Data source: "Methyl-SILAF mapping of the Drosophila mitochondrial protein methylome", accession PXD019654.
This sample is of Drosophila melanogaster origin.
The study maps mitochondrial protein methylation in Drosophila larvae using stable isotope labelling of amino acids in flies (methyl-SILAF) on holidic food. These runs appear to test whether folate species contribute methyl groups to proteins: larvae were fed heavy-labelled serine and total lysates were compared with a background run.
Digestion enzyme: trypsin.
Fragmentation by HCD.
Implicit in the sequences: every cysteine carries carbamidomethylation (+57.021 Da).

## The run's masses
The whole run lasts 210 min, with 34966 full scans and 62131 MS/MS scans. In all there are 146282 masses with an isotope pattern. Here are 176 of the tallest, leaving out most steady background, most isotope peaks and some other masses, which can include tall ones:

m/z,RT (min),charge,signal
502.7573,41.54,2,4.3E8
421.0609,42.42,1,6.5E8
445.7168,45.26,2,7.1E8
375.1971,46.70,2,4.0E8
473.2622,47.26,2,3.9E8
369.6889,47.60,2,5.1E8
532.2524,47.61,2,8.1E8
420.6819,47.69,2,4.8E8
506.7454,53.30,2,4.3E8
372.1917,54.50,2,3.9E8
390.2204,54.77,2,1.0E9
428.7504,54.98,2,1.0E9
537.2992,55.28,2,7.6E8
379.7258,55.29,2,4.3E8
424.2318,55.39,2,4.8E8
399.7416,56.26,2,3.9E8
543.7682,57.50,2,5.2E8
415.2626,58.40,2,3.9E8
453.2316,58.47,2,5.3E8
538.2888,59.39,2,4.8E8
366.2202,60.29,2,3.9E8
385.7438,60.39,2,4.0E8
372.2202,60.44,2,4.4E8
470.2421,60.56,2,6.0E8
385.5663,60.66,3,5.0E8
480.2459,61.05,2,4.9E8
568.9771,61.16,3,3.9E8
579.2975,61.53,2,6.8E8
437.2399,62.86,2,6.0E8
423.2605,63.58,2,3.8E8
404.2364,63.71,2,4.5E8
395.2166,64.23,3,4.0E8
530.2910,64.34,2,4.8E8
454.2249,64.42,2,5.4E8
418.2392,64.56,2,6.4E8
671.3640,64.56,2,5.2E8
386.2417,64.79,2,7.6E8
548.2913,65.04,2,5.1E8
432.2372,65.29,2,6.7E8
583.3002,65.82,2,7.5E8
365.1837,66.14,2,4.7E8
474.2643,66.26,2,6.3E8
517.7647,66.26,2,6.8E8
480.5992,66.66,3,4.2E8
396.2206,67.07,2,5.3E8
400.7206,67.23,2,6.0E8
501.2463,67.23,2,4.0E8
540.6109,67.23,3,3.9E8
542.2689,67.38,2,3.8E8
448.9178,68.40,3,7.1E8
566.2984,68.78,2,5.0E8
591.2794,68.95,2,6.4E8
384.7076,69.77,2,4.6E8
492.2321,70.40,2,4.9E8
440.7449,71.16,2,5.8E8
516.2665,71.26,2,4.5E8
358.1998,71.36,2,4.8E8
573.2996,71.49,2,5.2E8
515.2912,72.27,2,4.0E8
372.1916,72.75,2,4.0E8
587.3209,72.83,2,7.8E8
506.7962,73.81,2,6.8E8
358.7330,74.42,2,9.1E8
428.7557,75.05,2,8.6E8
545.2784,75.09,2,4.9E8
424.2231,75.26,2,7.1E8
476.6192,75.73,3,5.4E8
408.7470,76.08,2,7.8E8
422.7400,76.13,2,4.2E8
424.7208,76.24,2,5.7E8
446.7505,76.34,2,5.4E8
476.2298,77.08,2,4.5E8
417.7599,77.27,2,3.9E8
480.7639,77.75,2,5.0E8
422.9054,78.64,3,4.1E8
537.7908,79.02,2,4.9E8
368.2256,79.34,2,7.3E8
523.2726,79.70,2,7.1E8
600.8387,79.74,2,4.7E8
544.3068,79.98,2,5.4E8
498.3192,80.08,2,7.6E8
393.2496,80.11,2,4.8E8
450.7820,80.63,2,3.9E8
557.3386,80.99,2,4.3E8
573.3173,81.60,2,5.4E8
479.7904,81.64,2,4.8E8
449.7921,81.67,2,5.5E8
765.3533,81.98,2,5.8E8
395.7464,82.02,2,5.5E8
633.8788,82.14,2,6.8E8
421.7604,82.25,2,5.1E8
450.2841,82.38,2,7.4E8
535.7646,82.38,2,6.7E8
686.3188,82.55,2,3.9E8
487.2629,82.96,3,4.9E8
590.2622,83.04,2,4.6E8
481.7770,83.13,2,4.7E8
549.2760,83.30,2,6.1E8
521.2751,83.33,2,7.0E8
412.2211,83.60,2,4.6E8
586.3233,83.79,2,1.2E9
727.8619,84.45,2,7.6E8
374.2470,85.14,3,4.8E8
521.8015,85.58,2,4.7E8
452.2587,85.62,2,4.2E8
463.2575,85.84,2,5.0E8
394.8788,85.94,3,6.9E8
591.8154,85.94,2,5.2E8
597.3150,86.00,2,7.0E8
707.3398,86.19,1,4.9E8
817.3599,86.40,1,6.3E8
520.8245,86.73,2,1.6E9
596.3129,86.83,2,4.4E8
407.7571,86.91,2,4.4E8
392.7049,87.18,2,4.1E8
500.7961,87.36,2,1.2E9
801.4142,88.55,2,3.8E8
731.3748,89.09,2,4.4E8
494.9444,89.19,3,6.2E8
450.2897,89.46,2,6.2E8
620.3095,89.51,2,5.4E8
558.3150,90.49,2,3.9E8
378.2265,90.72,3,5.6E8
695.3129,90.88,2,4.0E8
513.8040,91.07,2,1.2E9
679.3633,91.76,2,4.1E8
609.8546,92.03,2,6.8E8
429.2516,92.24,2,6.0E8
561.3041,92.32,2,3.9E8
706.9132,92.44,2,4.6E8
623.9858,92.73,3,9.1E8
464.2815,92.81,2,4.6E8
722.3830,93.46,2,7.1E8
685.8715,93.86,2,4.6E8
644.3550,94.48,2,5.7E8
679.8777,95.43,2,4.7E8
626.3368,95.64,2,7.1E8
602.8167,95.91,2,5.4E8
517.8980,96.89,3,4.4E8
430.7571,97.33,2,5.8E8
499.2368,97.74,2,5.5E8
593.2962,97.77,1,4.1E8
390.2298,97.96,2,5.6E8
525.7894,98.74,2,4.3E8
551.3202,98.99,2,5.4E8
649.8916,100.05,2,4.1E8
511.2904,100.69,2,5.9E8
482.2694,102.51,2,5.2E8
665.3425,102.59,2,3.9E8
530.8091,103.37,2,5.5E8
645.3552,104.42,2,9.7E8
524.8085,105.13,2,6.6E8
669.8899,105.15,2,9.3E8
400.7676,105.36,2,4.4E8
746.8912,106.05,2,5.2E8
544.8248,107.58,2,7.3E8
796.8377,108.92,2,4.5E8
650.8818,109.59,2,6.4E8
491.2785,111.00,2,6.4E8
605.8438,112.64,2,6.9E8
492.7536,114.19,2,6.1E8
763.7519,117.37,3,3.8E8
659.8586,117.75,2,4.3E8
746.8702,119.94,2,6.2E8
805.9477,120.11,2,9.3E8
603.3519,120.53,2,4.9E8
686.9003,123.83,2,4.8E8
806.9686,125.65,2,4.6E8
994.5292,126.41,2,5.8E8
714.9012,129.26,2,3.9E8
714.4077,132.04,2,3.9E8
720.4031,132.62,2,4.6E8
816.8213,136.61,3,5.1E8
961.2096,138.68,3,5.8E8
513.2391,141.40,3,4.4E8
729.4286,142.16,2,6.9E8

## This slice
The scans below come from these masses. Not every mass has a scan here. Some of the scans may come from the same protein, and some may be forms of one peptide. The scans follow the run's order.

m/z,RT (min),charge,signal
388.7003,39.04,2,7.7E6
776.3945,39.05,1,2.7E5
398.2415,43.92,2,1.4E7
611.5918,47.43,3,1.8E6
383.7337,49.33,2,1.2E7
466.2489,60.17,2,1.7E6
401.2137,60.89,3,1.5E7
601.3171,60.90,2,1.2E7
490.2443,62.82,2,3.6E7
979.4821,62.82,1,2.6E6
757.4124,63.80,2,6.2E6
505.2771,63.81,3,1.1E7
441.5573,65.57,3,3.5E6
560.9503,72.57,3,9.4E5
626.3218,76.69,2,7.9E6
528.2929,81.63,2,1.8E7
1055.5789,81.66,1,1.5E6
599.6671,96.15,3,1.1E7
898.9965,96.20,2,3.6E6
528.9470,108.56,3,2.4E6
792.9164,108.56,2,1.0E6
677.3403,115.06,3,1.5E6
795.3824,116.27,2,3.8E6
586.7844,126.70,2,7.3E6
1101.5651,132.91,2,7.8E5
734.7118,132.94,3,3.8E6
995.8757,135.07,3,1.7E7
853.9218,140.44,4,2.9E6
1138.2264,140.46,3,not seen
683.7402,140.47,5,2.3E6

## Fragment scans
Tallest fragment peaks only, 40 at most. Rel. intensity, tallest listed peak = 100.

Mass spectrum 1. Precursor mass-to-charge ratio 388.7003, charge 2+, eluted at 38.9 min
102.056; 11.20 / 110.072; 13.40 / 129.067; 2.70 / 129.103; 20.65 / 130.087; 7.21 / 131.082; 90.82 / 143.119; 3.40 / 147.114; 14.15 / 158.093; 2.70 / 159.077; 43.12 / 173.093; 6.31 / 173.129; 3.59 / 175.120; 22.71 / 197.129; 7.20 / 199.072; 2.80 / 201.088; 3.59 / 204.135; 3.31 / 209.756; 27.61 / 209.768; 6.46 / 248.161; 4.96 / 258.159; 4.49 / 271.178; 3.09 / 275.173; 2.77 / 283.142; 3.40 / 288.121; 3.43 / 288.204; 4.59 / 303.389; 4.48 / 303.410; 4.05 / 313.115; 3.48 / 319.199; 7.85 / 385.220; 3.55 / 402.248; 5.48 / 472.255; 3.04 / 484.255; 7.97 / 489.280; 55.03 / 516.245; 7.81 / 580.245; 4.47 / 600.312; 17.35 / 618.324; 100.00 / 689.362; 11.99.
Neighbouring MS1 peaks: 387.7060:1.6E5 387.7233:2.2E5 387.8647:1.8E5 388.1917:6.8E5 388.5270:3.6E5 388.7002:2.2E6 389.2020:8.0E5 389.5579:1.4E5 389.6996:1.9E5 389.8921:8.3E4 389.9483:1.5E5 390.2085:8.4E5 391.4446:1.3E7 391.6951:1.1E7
Ranked matches: {"SAESNLR": 0.99}
From: Mitochondrial import inner membrane translocase subunit Tim16 (blp, Q9VF08)
Peaks accounted for:
  102.056 E immonium
  131.082 a2
  158.093 y1-NH3
  159.077 b2
  173.093 int AE-CO
  175.120 y1
  201.088 int AE
  271.178 y2-NH3
  288.121 b3
  288.204 y2
  385.220 y3-NH3
  402.248 y3
  472.255 y4-NH3
  489.280 y4
  600.312 y5-H2O
  618.324 y5
  689.362 y6

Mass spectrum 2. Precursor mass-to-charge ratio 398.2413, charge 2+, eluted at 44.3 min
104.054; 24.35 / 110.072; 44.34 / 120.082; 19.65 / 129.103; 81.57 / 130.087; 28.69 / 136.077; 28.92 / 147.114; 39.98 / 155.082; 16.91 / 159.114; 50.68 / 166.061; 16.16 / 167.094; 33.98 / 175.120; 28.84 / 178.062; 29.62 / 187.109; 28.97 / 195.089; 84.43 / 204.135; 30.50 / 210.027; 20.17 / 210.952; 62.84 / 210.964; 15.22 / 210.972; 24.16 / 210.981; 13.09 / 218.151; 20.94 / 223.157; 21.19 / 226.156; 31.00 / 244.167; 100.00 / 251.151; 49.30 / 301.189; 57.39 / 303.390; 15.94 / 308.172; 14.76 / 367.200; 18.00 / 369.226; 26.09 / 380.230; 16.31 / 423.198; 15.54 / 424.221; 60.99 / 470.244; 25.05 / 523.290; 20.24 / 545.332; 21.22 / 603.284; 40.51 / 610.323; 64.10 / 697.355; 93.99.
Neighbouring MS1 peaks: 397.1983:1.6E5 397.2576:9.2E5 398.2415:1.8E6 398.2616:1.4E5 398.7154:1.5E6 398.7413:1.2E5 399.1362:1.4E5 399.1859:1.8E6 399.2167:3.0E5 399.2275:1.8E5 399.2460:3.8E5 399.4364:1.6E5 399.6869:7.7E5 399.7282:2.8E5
Ranked matches: {"IHVVEAK": 0.90}
From: Extended synaptotagmin-like protein 2, isoform C (Esyt2, A0A0B4K6F9)
Peaks accounted for:
  110.072 H immonium
  129.103 y1-H2O
  130.087 y1-NH3
  147.114 y1
  218.151 y2
  223.157 a2
  251.151 b2
  545.332 y5

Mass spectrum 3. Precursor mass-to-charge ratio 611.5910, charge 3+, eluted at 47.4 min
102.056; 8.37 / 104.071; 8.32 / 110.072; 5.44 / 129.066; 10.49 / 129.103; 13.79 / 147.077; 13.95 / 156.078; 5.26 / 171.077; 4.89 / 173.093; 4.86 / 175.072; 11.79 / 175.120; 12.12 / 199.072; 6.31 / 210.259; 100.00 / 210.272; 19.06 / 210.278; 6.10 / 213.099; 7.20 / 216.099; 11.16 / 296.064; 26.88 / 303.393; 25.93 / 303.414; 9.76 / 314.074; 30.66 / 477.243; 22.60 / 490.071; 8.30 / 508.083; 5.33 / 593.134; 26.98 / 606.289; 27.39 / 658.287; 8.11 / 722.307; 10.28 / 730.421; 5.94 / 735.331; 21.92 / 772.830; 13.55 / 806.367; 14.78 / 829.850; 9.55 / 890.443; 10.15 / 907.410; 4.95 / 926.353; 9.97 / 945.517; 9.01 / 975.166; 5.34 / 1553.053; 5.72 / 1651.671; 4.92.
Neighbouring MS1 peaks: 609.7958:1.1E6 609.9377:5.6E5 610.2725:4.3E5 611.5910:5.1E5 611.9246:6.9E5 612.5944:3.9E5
Ranked matches: {"SSNTEAAQDTAEESQSR + a sodium ion in place of a proton (+21.982 Da) (site open)": 0.90}
From: Mitochondrial import inner membrane translocase subunit Tim16 (blp, Q9VF08)
Peaks accounted for:
  102.056 E immonium
  147.077 a2
  175.072 b2
  175.120 y1
  477.243 y4
  606.289 y5
  722.307 y13++
  735.331 y6
  772.830 y14++
  806.367 y7
  829.850 y15++
  907.410 y8
  926.353 b9

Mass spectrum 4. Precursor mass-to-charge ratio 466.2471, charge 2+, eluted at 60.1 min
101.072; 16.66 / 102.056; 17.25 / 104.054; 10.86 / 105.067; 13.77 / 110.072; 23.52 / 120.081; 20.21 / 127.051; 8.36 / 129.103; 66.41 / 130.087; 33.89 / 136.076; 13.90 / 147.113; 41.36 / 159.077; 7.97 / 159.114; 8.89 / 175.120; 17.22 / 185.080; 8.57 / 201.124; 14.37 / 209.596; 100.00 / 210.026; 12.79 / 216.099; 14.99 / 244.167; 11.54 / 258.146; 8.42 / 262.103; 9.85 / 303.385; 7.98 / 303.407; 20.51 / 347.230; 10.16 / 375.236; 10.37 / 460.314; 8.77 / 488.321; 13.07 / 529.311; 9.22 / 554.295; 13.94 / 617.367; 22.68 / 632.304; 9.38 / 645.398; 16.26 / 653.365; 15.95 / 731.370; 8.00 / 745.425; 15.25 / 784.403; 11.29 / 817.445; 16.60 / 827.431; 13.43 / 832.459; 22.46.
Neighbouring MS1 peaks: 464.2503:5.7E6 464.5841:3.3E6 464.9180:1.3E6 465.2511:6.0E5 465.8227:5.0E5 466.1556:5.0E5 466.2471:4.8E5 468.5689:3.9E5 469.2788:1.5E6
Ranked matches: {"NGDGQLSLK": 0.99}
From: Sarcoplasmic calcium-binding protein, isoform C (CBP, M9PHB8)
Peaks accounted for:
  101.072 Q immonium
  129.103 y1-H2O
  130.087 y1-NH3
  147.113 y1
  347.230 y3
  460.314 y4
  645.398 y6
  817.445 y8

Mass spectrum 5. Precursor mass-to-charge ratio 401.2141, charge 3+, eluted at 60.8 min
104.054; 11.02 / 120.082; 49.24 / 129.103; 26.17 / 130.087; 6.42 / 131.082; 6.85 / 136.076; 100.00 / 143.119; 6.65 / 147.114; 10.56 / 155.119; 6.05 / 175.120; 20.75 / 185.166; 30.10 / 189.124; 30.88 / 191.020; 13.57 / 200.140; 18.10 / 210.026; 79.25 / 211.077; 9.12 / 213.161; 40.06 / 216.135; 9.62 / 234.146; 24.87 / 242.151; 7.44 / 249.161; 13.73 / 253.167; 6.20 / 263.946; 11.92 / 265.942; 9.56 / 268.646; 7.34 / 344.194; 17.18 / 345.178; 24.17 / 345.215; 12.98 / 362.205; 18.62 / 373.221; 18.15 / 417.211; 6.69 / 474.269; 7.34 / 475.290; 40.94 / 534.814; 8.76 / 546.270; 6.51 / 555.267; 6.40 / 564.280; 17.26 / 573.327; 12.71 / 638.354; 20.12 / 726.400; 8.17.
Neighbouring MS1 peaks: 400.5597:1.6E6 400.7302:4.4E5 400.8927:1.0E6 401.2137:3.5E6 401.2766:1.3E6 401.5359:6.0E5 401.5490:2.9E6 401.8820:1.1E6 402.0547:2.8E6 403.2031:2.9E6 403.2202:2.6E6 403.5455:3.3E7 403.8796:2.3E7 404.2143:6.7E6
Ranked matches: {"SKGGSFYIQSK": 0.99}
From: Mitochondrial import inner membrane translocase subunit Tim16 (blp, Q9VF08)
Peaks accounted for:
  120.082 F immonium
  129.103 y1-H2O
  130.087 y1-NH3
  136.076 Y immonium
  147.114 y1
  216.135 b2
  234.146 y2
  242.151 int IQ
  344.194 y3-H2O
  345.178 y3-NH3
  362.205 y3
  417.211 b5
  475.290 y4
  546.270 b6-H2O
  564.280 b6
  638.354 y5

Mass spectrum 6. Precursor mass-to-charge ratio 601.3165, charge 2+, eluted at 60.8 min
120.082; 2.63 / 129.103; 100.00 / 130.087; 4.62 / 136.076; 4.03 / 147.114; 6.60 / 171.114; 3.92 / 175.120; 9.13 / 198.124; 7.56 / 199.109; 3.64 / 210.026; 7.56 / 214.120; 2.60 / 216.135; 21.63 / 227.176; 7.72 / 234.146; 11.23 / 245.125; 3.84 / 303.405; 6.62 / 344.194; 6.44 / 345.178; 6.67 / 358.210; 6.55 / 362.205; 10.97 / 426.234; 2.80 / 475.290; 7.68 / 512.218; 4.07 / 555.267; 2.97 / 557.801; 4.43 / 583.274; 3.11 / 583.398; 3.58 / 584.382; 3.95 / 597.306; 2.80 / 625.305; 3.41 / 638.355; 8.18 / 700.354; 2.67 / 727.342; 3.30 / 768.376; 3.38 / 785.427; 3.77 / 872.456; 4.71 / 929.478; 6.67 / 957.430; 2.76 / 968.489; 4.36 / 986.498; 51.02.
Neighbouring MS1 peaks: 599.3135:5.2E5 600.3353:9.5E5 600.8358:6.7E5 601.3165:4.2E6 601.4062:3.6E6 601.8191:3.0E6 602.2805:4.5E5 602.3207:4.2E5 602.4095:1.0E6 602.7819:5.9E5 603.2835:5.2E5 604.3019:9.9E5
The same neutral mass as scan 5, at another charge and at about the same time. The peaks in common include scan 5's b2, y1, y2, y3, y4 and y5.
Ranked matches: {"SKGGSFYIQSK": 0.99}
From: Mitochondrial import inner membrane translocase subunit Tim16 (blp, Q9VF08)
Peaks accounted for:
  120.082 F immonium
  129.103 y1-H2O
  130.087 y1-NH3
  136.076 Y immonium
  147.114 y1
  198.124 b2-H2O
  199.109 b2-NH3
  216.135 b2
  234.146 y2
  344.194 y3-H2O
  345.178 y3-NH3
  362.205 y3
  475.290 y4
  557.801 y10++
  638.355 y5
  727.342 b7
  785.427 y6
  872.456 y7
  929.478 y8
  968.489 b9
  986.498 y9

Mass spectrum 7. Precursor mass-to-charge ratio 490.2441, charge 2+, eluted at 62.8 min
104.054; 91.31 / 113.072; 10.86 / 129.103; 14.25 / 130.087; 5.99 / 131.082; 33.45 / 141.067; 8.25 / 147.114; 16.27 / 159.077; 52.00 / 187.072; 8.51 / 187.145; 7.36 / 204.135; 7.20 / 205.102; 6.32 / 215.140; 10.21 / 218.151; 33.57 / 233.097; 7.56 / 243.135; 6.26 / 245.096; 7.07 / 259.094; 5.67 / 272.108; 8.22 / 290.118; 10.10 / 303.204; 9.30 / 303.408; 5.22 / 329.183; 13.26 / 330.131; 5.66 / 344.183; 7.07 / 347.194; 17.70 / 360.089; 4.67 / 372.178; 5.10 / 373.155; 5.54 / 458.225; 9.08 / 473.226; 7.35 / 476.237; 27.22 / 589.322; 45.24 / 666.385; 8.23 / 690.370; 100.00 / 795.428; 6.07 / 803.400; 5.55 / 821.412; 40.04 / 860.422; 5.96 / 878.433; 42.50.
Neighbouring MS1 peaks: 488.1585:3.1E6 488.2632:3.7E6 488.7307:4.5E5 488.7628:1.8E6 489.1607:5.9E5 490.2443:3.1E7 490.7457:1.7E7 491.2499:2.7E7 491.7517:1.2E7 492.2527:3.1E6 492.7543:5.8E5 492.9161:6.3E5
Ranked matches: {"TGMTLEEAK": 0.99}
From: Mitochondrial import inner membrane translocase subunit Tim16 (blp, Q9VF08)
Peaks accounted for:
  104.054 M immonium
  129.103 y1-H2O
  130.087 y1-NH3
  131.082 a2
  141.067 b2-H2O
  147.114 y1
  159.077 b2
  187.145 int TL-CO
  205.102 int MT-CO
  215.140 int TL
  218.151 y2
  233.097 int MT
  243.135 int LE
  259.094 int EE
  272.108 b3-H2O
  290.118 b3
  329.183 y3-H2O
  330.131 int EEA
  344.183 int TLE
  347.194 y3
  372.178 int LEE
  373.155 b4-H2O
  458.225 y4-H2O
  473.226 int TLEE
  476.237 y4
  589.322 y5
  690.370 y6
  803.400 y7-H2O
  821.412 y7
  860.422 y8-H2O
  878.433 y8

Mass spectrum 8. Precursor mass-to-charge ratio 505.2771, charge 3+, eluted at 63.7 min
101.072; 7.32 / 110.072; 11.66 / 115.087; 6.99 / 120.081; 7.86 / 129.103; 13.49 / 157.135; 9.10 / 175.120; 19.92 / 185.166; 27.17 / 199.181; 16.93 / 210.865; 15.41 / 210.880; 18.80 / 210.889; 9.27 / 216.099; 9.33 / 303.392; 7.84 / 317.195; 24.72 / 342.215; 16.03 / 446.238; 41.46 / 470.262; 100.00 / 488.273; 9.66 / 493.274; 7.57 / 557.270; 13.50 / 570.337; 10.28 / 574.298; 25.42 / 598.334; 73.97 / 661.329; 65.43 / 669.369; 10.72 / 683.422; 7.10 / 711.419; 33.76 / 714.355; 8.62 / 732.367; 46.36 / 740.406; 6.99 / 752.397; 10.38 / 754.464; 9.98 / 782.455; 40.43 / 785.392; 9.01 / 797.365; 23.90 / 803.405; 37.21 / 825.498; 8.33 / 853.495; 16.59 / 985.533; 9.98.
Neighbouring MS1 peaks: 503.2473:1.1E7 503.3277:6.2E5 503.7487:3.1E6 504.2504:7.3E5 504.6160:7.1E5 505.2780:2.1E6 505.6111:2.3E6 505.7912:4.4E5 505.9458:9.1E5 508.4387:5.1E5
Ranked matches: {"ALRQEIAASQEAAR": 0.99}
From: Mitochondrial import inner membrane translocase subunit Tim16 (blp, Q9VF08)
Peaks accounted for:
  101.072 Q immonium
  157.135 a2
  175.120 y1
  216.099 int SQ
  317.195 y3
  446.238 y4
  557.270 y5-NH3
  570.337 a5
  574.298 y5
  598.334 b5
  661.329 y6
  683.422 a6
  711.419 b6
  714.355 y7-H2O
  732.367 y7
  754.464 a7
  782.455 b7
  785.392 y8-H2O
  803.405 y8
  825.498 a8
  853.495 b8

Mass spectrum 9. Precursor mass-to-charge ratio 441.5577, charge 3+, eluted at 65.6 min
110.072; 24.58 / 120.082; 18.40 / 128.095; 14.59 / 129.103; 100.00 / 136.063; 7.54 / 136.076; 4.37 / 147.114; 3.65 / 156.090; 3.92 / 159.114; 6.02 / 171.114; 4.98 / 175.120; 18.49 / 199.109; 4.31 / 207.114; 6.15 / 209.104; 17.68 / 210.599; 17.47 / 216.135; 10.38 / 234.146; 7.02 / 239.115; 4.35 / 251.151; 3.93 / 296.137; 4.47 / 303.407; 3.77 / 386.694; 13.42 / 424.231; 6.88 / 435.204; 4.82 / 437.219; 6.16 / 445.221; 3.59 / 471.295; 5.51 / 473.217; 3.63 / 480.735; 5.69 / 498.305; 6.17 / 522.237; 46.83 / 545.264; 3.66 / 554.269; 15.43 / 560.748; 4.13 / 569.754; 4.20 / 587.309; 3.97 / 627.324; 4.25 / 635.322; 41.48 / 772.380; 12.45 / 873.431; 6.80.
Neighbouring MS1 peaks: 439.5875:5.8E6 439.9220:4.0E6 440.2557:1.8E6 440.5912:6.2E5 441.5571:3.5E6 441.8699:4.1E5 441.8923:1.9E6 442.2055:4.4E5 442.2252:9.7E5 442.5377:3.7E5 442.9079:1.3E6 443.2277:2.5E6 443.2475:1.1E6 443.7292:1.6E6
Ranked matches: {"SKFSTHLSMER": 0.99}
From: LP09246p (Dmel\CG17715, Q8SYF7)
Peaks accounted for:
  110.072 H immonium
  120.082 F immonium
  175.120 y1
  199.109 b2-NH3
  216.135 b2
  239.115 int TH
  251.151 int HL
  386.694 y6++
  435.204 y3
  437.219 y7++
  473.217 int FSTH
  480.735 y8++
  522.237 y4
  545.264 y9-H2O++
  554.269 y9++
  635.322 y5
  772.380 y6
  873.431 y7

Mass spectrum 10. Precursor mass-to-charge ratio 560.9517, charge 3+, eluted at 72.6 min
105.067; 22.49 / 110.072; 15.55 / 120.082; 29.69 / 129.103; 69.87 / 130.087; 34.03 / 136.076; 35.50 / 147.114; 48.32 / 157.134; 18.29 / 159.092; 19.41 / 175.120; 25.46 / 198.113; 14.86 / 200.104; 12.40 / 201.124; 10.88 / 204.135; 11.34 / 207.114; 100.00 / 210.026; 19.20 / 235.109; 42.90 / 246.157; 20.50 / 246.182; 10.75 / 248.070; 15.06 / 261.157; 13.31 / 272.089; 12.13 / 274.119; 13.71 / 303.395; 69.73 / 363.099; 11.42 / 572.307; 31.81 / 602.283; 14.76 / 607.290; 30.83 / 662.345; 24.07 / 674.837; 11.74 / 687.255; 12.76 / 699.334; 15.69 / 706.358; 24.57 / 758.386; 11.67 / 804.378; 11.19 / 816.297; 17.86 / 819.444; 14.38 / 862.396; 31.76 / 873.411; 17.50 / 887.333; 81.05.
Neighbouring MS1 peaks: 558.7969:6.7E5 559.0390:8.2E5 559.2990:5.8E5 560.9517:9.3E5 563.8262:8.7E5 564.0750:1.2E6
Ranked matches: {"SSSKPDPYLVCSVNK": 0.99}
From: Extended synaptotagmin-like protein 2, isoform C (Esyt2, A0A0B4K6F9)
Peaks accounted for:
  129.103 y1-H2O
  130.087 y1-NH3
  136.076 Y immonium
  147.114 y1
  261.157 y2
  602.283 b6
  607.290 y5
  699.334 b7
  706.358 y6
  819.444 y7
  862.396 b8

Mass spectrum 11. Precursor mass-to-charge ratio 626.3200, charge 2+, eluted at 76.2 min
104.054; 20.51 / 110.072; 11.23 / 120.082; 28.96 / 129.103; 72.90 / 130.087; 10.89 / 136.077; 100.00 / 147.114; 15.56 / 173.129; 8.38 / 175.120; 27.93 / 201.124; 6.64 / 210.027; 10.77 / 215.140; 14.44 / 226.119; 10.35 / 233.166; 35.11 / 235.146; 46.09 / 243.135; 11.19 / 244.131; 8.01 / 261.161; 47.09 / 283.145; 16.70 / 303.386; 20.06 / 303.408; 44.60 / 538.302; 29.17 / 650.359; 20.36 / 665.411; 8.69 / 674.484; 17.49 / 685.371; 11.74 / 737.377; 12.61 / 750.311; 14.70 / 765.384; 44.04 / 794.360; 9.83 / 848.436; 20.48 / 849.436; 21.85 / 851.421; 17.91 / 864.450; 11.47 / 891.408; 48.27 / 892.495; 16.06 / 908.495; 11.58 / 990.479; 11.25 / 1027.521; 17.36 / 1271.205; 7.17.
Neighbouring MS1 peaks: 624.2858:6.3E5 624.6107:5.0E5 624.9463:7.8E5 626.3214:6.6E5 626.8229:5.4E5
Ranked matches: no peptide assigned

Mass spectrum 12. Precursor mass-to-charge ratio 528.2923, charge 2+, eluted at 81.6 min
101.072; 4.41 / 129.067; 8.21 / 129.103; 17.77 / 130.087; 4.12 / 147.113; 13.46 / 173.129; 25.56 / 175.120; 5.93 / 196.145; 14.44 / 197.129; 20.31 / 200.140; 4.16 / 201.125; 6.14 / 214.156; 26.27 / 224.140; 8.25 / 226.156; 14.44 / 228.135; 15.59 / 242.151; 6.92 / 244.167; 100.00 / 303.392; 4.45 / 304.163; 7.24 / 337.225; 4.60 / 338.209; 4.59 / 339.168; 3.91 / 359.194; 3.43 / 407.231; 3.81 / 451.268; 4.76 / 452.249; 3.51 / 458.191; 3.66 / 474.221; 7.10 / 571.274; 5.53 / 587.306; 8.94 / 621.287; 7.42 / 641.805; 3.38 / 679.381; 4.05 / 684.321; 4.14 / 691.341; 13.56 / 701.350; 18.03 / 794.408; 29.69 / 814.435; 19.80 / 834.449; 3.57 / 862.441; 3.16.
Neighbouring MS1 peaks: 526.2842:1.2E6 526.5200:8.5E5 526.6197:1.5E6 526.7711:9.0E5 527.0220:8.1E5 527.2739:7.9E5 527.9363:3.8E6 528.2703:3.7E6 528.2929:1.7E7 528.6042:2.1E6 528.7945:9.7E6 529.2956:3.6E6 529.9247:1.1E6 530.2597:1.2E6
Ranked matches: {"QILNIDDPK": 0.99}
From: Mitochondrial import inner membrane translocase subunit Tim16 (blp, Q9VF08)
Peaks accounted for:
  101.072 a1
  129.103 y1-H2O
  130.087 y1-NH3
  147.113 y1
  200.140 int LN-CO
  214.156 a2
  224.140 b2-H2O
  226.156 y2-H2O
  228.135 int LN
  242.151 b2
  244.167 y2
  337.225 b3-H2O
  338.209 b3-NH3
  359.194 y3
  451.268 b4-H2O
  452.249 b4-NH3
  458.191 int NIDD
  474.221 y4
  587.306 y5
  679.381 b6-H2O
  684.321 y6-NH3
  701.350 y6
  794.408 b7-H2O
  814.435 y7

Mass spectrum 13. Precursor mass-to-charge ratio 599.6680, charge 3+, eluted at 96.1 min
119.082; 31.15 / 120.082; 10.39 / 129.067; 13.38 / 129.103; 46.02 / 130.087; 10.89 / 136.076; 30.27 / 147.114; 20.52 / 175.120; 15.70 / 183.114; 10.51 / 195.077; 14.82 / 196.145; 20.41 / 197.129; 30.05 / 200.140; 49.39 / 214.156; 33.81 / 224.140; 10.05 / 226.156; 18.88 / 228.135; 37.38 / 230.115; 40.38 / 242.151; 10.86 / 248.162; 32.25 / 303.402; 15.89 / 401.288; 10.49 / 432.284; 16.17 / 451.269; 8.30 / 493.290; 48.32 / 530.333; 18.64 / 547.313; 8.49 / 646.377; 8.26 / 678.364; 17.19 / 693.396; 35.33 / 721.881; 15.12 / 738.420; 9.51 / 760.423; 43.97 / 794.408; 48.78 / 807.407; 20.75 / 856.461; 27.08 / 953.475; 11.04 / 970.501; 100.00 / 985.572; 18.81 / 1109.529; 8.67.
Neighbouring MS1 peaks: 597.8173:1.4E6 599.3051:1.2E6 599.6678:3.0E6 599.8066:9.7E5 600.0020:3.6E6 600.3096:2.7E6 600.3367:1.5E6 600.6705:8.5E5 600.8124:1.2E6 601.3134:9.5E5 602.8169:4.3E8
Against scan 12, this peptide measures about 741.41 Da heavier. Recurring here: scan 12's b2 and y1. Shifted by that mass: that scan's y2 to 985.572 (y9 here).
Ranked matches: {"QILNIDDPKNVDAITK": 0.99}
From: Mitochondrial import inner membrane translocase subunit Tim16 (blp, Q9VF08)
Peaks accounted for:
  129.103 y1-H2O
  130.087 y1-NH3
  147.114 y1
  214.156 a2
  224.140 b2-H2O
  242.151 b2
  248.162 y2
  432.284 y4
  451.269 b4-H2O
  493.290 y9++
  547.313 y5
  646.377 y6
  721.881 y13++
  760.423 y7
  794.408 b7-H2O
  985.572 y9

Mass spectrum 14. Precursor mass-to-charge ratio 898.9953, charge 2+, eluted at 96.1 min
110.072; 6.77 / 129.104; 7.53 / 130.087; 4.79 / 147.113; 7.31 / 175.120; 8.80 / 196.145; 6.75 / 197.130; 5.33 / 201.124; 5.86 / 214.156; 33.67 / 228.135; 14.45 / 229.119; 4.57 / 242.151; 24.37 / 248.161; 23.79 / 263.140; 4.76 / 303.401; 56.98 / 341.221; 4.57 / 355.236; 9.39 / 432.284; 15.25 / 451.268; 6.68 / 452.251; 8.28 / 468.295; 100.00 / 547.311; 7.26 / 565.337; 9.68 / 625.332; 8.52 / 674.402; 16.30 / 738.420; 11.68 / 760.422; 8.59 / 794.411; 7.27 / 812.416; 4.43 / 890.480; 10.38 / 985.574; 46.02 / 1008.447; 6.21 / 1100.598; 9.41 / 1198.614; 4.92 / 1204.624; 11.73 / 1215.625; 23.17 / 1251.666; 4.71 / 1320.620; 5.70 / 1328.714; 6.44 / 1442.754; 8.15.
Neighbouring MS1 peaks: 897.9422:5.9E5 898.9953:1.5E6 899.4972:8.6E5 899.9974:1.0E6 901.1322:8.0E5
Same neutral mass as scan 13, in a different charge state and at about the same time. Recurring here: scan 13's b2, y1, y2, y4, y5, y7 and y9.
Ranked matches: {"QILNIDDPKNVDAITK": 0.99}
From: Mitochondrial import inner membrane translocase subunit Tim16 (blp, Q9VF08)
Peaks accounted for:
  129.104 y1-H2O
  130.087 y1-NH3
  147.113 y1
  201.124 int ID-CO
  214.156 a2
  228.135 int LN
  229.119 int ID
  242.151 b2
  248.161 y2
  341.221 int ILN
  355.236 b3
  432.284 y4
  451.268 b4-H2O
  452.251 b4-NH3
  547.311 y5
  565.337 b5-NH3
  625.332 int PKNVDA
  760.422 y7
  794.411 b7-H2O
  812.416 b7
  890.480 prec-NH3++
  985.574 y9
  1100.598 y10
  1215.625 y11
  1328.714 y12
  1442.754 y13

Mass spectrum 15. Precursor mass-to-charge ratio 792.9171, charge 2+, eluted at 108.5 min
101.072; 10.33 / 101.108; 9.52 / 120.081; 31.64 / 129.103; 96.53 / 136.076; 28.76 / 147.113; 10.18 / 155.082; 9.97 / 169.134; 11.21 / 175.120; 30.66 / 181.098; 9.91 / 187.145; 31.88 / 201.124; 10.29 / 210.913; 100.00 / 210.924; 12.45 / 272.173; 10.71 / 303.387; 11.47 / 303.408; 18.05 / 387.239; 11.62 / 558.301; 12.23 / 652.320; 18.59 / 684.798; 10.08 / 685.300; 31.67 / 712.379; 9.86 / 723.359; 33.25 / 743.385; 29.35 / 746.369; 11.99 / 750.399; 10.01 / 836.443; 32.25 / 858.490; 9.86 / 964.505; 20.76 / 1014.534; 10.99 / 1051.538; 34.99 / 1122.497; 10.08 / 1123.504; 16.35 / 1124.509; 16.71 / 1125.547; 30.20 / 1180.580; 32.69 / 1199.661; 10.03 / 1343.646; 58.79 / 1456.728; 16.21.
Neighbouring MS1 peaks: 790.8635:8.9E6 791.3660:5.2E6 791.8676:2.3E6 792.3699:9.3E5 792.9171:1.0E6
Ranked matches: {"KLYESQLAFGSWR": 0.99}
From: LP09246p (Dmel\CG17715, Q8SYF7)
Peaks accounted for:
  101.072 Q immonium
  101.108 a1
  120.081 F immonium
  136.076 Y immonium
  175.120 y1
  387.239 b3-H2O
  652.320 y5
  723.359 y6
  836.443 y7
  964.505 y8
  1051.538 y9
  1180.580 y10
  1343.646 y11
  1456.728 y12

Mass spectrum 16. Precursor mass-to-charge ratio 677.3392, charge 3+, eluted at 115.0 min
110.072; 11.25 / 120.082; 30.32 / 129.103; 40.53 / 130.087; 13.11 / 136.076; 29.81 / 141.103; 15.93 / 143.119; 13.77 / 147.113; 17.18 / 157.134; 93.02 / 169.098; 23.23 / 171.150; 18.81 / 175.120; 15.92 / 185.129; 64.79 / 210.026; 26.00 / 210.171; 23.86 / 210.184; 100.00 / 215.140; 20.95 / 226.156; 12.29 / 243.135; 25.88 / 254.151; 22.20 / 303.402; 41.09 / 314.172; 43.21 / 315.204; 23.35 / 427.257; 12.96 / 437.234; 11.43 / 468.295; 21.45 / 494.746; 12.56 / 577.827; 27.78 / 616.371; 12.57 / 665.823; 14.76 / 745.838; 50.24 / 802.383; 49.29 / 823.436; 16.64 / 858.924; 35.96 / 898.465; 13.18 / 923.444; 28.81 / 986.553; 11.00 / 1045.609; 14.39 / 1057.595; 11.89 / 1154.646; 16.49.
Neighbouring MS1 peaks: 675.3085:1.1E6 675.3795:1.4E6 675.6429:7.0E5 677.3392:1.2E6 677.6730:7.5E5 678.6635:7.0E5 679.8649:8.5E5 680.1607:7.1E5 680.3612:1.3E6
Ranked matches: {"ALELLCNLDDEERGNLR": 0.99}
From: LP09246p (Dmel\CG17715, Q8SYF7)
Peaks accounted for:
  157.134 a2
  175.120 y1
  185.129 b2
  314.172 b3
  427.257 b4
  437.234 y7++
  494.746 y8++
  665.823 y11++
  745.838 y12++
  802.383 y13++
  858.924 y14++
  923.444 y15++

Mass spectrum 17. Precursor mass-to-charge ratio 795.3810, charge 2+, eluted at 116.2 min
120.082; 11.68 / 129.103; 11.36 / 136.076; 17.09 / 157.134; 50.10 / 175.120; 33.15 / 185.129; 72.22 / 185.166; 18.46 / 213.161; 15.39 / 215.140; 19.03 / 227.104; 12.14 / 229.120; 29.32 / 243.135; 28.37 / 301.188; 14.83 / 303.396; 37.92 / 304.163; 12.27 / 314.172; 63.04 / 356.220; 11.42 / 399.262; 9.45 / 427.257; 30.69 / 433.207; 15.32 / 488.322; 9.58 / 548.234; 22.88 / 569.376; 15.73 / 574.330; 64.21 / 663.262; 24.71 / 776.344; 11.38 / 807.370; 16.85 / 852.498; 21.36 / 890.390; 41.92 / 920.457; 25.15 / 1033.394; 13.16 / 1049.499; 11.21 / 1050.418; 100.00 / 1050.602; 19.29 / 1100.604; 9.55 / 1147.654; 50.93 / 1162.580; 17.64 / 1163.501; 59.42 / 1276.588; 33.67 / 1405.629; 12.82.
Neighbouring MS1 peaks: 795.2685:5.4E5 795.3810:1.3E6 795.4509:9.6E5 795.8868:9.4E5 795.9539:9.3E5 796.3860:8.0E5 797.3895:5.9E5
Against scan 16, the neutral mass is about 440.25 Da lighter. Shared peaks include that scan's b2, b3, b4 and y1.
Ranked matches: {"ALELLCNLDDEER": 0.99}
From: LP09246p (Dmel\CG17715, Q8SYF7)
Peaks accounted for:
  157.134 a2
  175.120 y1
  185.129 b2
  215.140 int LE-CO
  243.135 int LE
  304.163 y2
  314.172 b3
  356.220 int LEL
  399.262 a4
  427.257 b4
  433.207 y3
  548.234 y4
  663.262 y5
  776.344 y6
  890.390 y7
  1033.394 y8-NH3
  1050.418 y8
  1163.501 y9
  1276.588 y10
  1405.629 y11
Probably mixed in: VELTPPTPADIPAIR/2 at m/z 795.45, with b2 229.120, y5 569.376, y8 852.498, y10 1050.602, y11 1147.654

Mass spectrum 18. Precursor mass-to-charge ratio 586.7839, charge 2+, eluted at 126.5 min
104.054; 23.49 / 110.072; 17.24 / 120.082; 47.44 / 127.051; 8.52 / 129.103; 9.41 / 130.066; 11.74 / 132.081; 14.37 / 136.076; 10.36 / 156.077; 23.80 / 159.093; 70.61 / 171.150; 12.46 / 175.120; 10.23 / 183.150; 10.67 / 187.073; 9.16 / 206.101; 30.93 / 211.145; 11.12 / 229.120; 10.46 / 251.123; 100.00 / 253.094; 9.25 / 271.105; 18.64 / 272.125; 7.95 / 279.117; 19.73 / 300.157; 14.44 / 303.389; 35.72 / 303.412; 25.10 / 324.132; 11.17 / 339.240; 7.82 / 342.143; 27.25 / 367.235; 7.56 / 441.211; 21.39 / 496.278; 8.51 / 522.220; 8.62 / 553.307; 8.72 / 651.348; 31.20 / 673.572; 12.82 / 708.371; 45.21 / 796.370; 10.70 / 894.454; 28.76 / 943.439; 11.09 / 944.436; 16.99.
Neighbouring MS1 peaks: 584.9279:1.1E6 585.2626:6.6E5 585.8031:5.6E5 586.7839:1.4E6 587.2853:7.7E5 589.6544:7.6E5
Ranked matches: {"MFWGPLVADH": 0.99}
From: Sarcoplasmic calcium-binding protein, isoform C (CBP, M9PHB8)
Peaks accounted for:
  104.054 M immonium
  110.072 H immonium
  120.082 F immonium
  156.077 y1
  159.093 W immonium
  183.150 int PL-CO
  187.073 int AD
  211.145 int PL
  251.123 a2
  253.094 y2-H2O
  271.105 y2
  279.117 b2
  324.132 y3-H2O
  342.143 y3
  367.235 int GPLV
  441.211 y4
  496.278 int PLVAD
  522.220 b4
  651.348 y6
  708.371 y7
  894.454 y8

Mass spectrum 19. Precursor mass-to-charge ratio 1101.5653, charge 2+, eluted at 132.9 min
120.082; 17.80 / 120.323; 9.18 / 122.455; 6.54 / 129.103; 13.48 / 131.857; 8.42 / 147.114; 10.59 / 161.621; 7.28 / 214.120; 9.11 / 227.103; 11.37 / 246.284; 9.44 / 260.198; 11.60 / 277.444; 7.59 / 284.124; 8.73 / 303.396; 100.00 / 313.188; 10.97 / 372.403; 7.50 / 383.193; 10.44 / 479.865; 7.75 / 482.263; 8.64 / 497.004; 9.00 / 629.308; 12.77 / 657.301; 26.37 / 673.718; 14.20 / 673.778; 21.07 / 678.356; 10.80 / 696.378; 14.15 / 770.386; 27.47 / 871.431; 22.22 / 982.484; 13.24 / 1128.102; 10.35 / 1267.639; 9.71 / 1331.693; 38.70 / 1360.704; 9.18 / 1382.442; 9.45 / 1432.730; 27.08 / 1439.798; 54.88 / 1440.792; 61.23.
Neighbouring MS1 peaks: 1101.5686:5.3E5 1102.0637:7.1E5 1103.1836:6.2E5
Ranked matches: {"FSDLGHLTPEVAAEFNDVIK": 0.90}
From: Sarcoplasmic calcium-binding protein, isoform C (CBP, M9PHB8)
Peaks accounted for:
  120.082 F immonium
  129.103 y1-H2O
  147.114 y1
  260.198 y2
  629.308 a6
  657.301 b6
  770.386 b7
  871.431 b8
  1267.639 b12
  1331.693 y12
  1432.730 y13

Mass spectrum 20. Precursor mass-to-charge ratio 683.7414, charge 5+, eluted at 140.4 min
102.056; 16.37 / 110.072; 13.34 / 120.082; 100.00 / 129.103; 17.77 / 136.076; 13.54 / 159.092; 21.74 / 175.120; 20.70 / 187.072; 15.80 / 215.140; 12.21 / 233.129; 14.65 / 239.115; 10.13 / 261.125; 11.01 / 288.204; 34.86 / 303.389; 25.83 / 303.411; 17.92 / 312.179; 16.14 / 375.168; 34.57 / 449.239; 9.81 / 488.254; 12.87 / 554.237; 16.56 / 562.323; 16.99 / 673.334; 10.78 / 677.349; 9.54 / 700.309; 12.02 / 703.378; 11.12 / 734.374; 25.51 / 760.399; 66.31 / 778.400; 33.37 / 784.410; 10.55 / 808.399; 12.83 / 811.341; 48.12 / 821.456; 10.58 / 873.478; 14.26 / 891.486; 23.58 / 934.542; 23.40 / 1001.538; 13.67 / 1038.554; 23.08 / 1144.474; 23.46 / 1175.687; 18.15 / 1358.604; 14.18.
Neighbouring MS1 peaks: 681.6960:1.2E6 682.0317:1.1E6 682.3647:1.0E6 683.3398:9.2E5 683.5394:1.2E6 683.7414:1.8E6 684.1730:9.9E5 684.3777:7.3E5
Ranked matches: {"HTWEEQFGEITPYNLVTAEQFLTDLHHR as its M+3 isotope": 0.95}
From: Sarcoplasmic calcium-binding protein, isoform C (CBP, M9PHB8)
Peaks accounted for:
  102.056 E immonium
  110.072 H immonium
  120.082 F immonium
  136.076 Y immonium
  159.092 W immonium
  175.120 y1
  187.072 int GE
  215.140 int IT
  233.129 int PY-CO
  239.115 b2
  261.125 int PY
  312.179 y2
  375.168 int PYN
  449.239 y3
  488.254 int PYNL
  554.237 b4
  562.323 y4
  677.349 y5
  734.374 y12++
  778.400 y6
  811.341 b6
  873.478 y7-H2O
  891.486 y7
  1038.554 y8
  1144.474 b9
  1358.604 b11

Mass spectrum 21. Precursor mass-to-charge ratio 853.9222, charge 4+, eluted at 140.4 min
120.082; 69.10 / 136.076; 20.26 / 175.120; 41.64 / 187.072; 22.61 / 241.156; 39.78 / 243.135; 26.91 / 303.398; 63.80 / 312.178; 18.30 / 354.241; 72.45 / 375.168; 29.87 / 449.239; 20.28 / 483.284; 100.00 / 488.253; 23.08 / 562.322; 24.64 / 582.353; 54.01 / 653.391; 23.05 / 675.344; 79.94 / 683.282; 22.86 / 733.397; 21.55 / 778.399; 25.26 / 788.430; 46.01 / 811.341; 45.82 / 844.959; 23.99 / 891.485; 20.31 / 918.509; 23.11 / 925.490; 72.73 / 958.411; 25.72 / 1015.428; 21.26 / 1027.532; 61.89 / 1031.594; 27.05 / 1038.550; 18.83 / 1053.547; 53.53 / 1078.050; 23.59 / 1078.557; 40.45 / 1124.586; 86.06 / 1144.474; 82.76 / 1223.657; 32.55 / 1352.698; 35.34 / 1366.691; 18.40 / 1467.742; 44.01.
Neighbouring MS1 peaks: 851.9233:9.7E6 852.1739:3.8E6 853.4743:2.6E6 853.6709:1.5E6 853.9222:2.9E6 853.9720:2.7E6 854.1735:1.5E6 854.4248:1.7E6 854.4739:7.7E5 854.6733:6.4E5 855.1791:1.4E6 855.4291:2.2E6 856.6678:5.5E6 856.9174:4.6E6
Ranked matches: {"HTWEEQFGEITPYNLVTAEQFLTDLHHR as its M+1 isotope": 0.99}
From: Sarcoplasmic calcium-binding protein, isoform C (CBP, M9PHB8)
Peaks accounted for:
  120.082 F immonium
  136.076 Y immonium
  175.120 y1
  187.072 int GE
  243.135 int EI
  312.178 y2
  375.168 int PYN
  449.239 y3
  488.253 int PYNL
  562.322 y4
  683.282 b5
  778.399 y6
  811.341 b6
  891.485 y7
  958.411 b7
  1015.428 b8
  1027.532 y17++
  1038.550 y8
  1078.050 y18++
  1078.557 y18++ isotope
  1144.474 b9
  1366.691 y11
  1467.742 y12

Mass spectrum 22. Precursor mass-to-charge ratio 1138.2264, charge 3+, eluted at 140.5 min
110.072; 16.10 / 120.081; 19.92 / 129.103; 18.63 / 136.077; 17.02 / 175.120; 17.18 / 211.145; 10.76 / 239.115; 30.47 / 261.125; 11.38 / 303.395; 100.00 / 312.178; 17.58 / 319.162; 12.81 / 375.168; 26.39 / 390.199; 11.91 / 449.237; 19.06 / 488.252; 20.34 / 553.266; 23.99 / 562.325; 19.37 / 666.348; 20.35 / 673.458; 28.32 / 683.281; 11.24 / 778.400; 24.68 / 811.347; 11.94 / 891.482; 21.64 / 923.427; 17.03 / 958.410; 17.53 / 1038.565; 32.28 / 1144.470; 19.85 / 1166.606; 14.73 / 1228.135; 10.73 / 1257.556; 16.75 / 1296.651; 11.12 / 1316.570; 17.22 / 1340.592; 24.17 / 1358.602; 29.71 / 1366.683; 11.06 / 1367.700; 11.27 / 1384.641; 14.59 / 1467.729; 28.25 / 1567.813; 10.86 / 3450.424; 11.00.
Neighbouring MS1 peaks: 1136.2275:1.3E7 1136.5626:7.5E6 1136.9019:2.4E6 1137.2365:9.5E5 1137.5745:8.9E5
Ranked matches: {"HTWEEQFGEITPYNLVTAEQFLTDLHHR as its M+1 isotope": 0.95}
From: Sarcoplasmic calcium-binding protein, isoform C (CBP, M9PHB8)
Peaks accounted for:
  110.072 H immonium
  120.081 F immonium
  136.077 Y immonium
  175.120 y1
  239.115 b2
  261.125 int PY
  312.178 y2
  375.168 int PYN
  449.237 y3
  488.252 int PYNL
  562.325 y4
  683.281 b5
  778.400 y6
  811.347 b6
  891.482 y7
  923.427 b15++
  958.410 b7
  1038.565 y8
  1144.470 b9
  1166.606 y9
  1257.556 b10
  1340.592 b11-H2O
  1358.602 b11
  1366.683 y11
  1467.729 y12

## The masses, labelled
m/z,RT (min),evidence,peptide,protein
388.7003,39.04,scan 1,SAESNLR,blp
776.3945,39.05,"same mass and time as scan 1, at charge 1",SAESNLR,blp
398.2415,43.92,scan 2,IHVVEAK,Esyt2
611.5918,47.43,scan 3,"SSNTEAAQDTAEESQSR and a sodium ion in place of a proton (+21.982 Da), position not fixed by the fragments",blp
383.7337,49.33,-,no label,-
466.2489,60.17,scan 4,NGDGQLSLK,CBP
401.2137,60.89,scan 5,SKGGSFYIQSK,blp
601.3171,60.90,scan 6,SKGGSFYIQSK,blp
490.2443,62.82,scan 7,TGMTLEEAK,blp
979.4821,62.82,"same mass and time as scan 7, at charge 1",TGMTLEEAK,blp
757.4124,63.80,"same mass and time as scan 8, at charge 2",ALRQEIAASQEAAR,blp
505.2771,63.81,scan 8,ALRQEIAASQEAAR,blp
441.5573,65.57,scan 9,SKFSTHLSMER,LP09246p (Q8SYF7)
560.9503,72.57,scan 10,SSSKPDPYLVCSVNK,Esyt2
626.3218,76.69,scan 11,no label,-
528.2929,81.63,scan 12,QILNIDDPK,blp
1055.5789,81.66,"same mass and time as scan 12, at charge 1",QILNIDDPK,blp
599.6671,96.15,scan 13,QILNIDDPKNVDAITK,blp
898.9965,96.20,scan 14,QILNIDDPKNVDAITK,blp
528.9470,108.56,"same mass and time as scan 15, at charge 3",KLYESQLAFGSWR,LP09246p (Q8SYF7)
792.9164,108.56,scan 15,KLYESQLAFGSWR,LP09246p (Q8SYF7)
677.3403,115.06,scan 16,ALELLCNLDDEERGNLR,LP09246p (Q8SYF7)
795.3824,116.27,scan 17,ALELLCNLDDEER,LP09246p (Q8SYF7)
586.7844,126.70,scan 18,MFWGPLVADH,CBP
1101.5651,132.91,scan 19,FSDLGHLTPEVAAEFNDVIK,CBP
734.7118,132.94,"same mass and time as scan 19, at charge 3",FSDLGHLTPEVAAEFNDVIK,CBP
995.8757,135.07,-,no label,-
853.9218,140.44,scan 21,HTWEEQFGEITPYNLVTAEQFLTDLHHR as its M+1 isotope,CBP
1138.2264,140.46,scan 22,HTWEEQFGEITPYNLVTAEQFLTDLHHR as its M+1 isotope,CBP
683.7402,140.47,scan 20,HTWEEQFGEITPYNLVTAEQFLTDLHHR as its M+3 isotope,CBP

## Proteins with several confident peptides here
- Scans 1, 3, 5, 6, 7, 8, 12, 13 and 14: 7 peptides of Mitochondrial import inner membrane translocase subunit Tim16 (blp, Q9VF08). These scans cover residues 23-36, 47-78, 90-100 and 120-136 of its 141 residues.
- Scans 2 and 10: 2 peptides of Extended synaptotagmin-like protein 2, isoform C (Esyt2, A0A0B4K6F9). These scans cover residues 352-358 and 516-530 of its 853 residues.
- Scans 4, 18, 19, 20, 21 and 22: 4 peptides of Sarcoplasmic calcium-binding protein, isoform C (CBP, M9PHB8). These scans cover residues 155-202, 260-268 and 289-298 of its 551 residues.
- Scans 9, 15, 16 and 17: 4 peptides of LP09246p (Dmel\CG17715, Q8SYF7). These scans cover residues 49-76 and 89-101 of its 274 residues.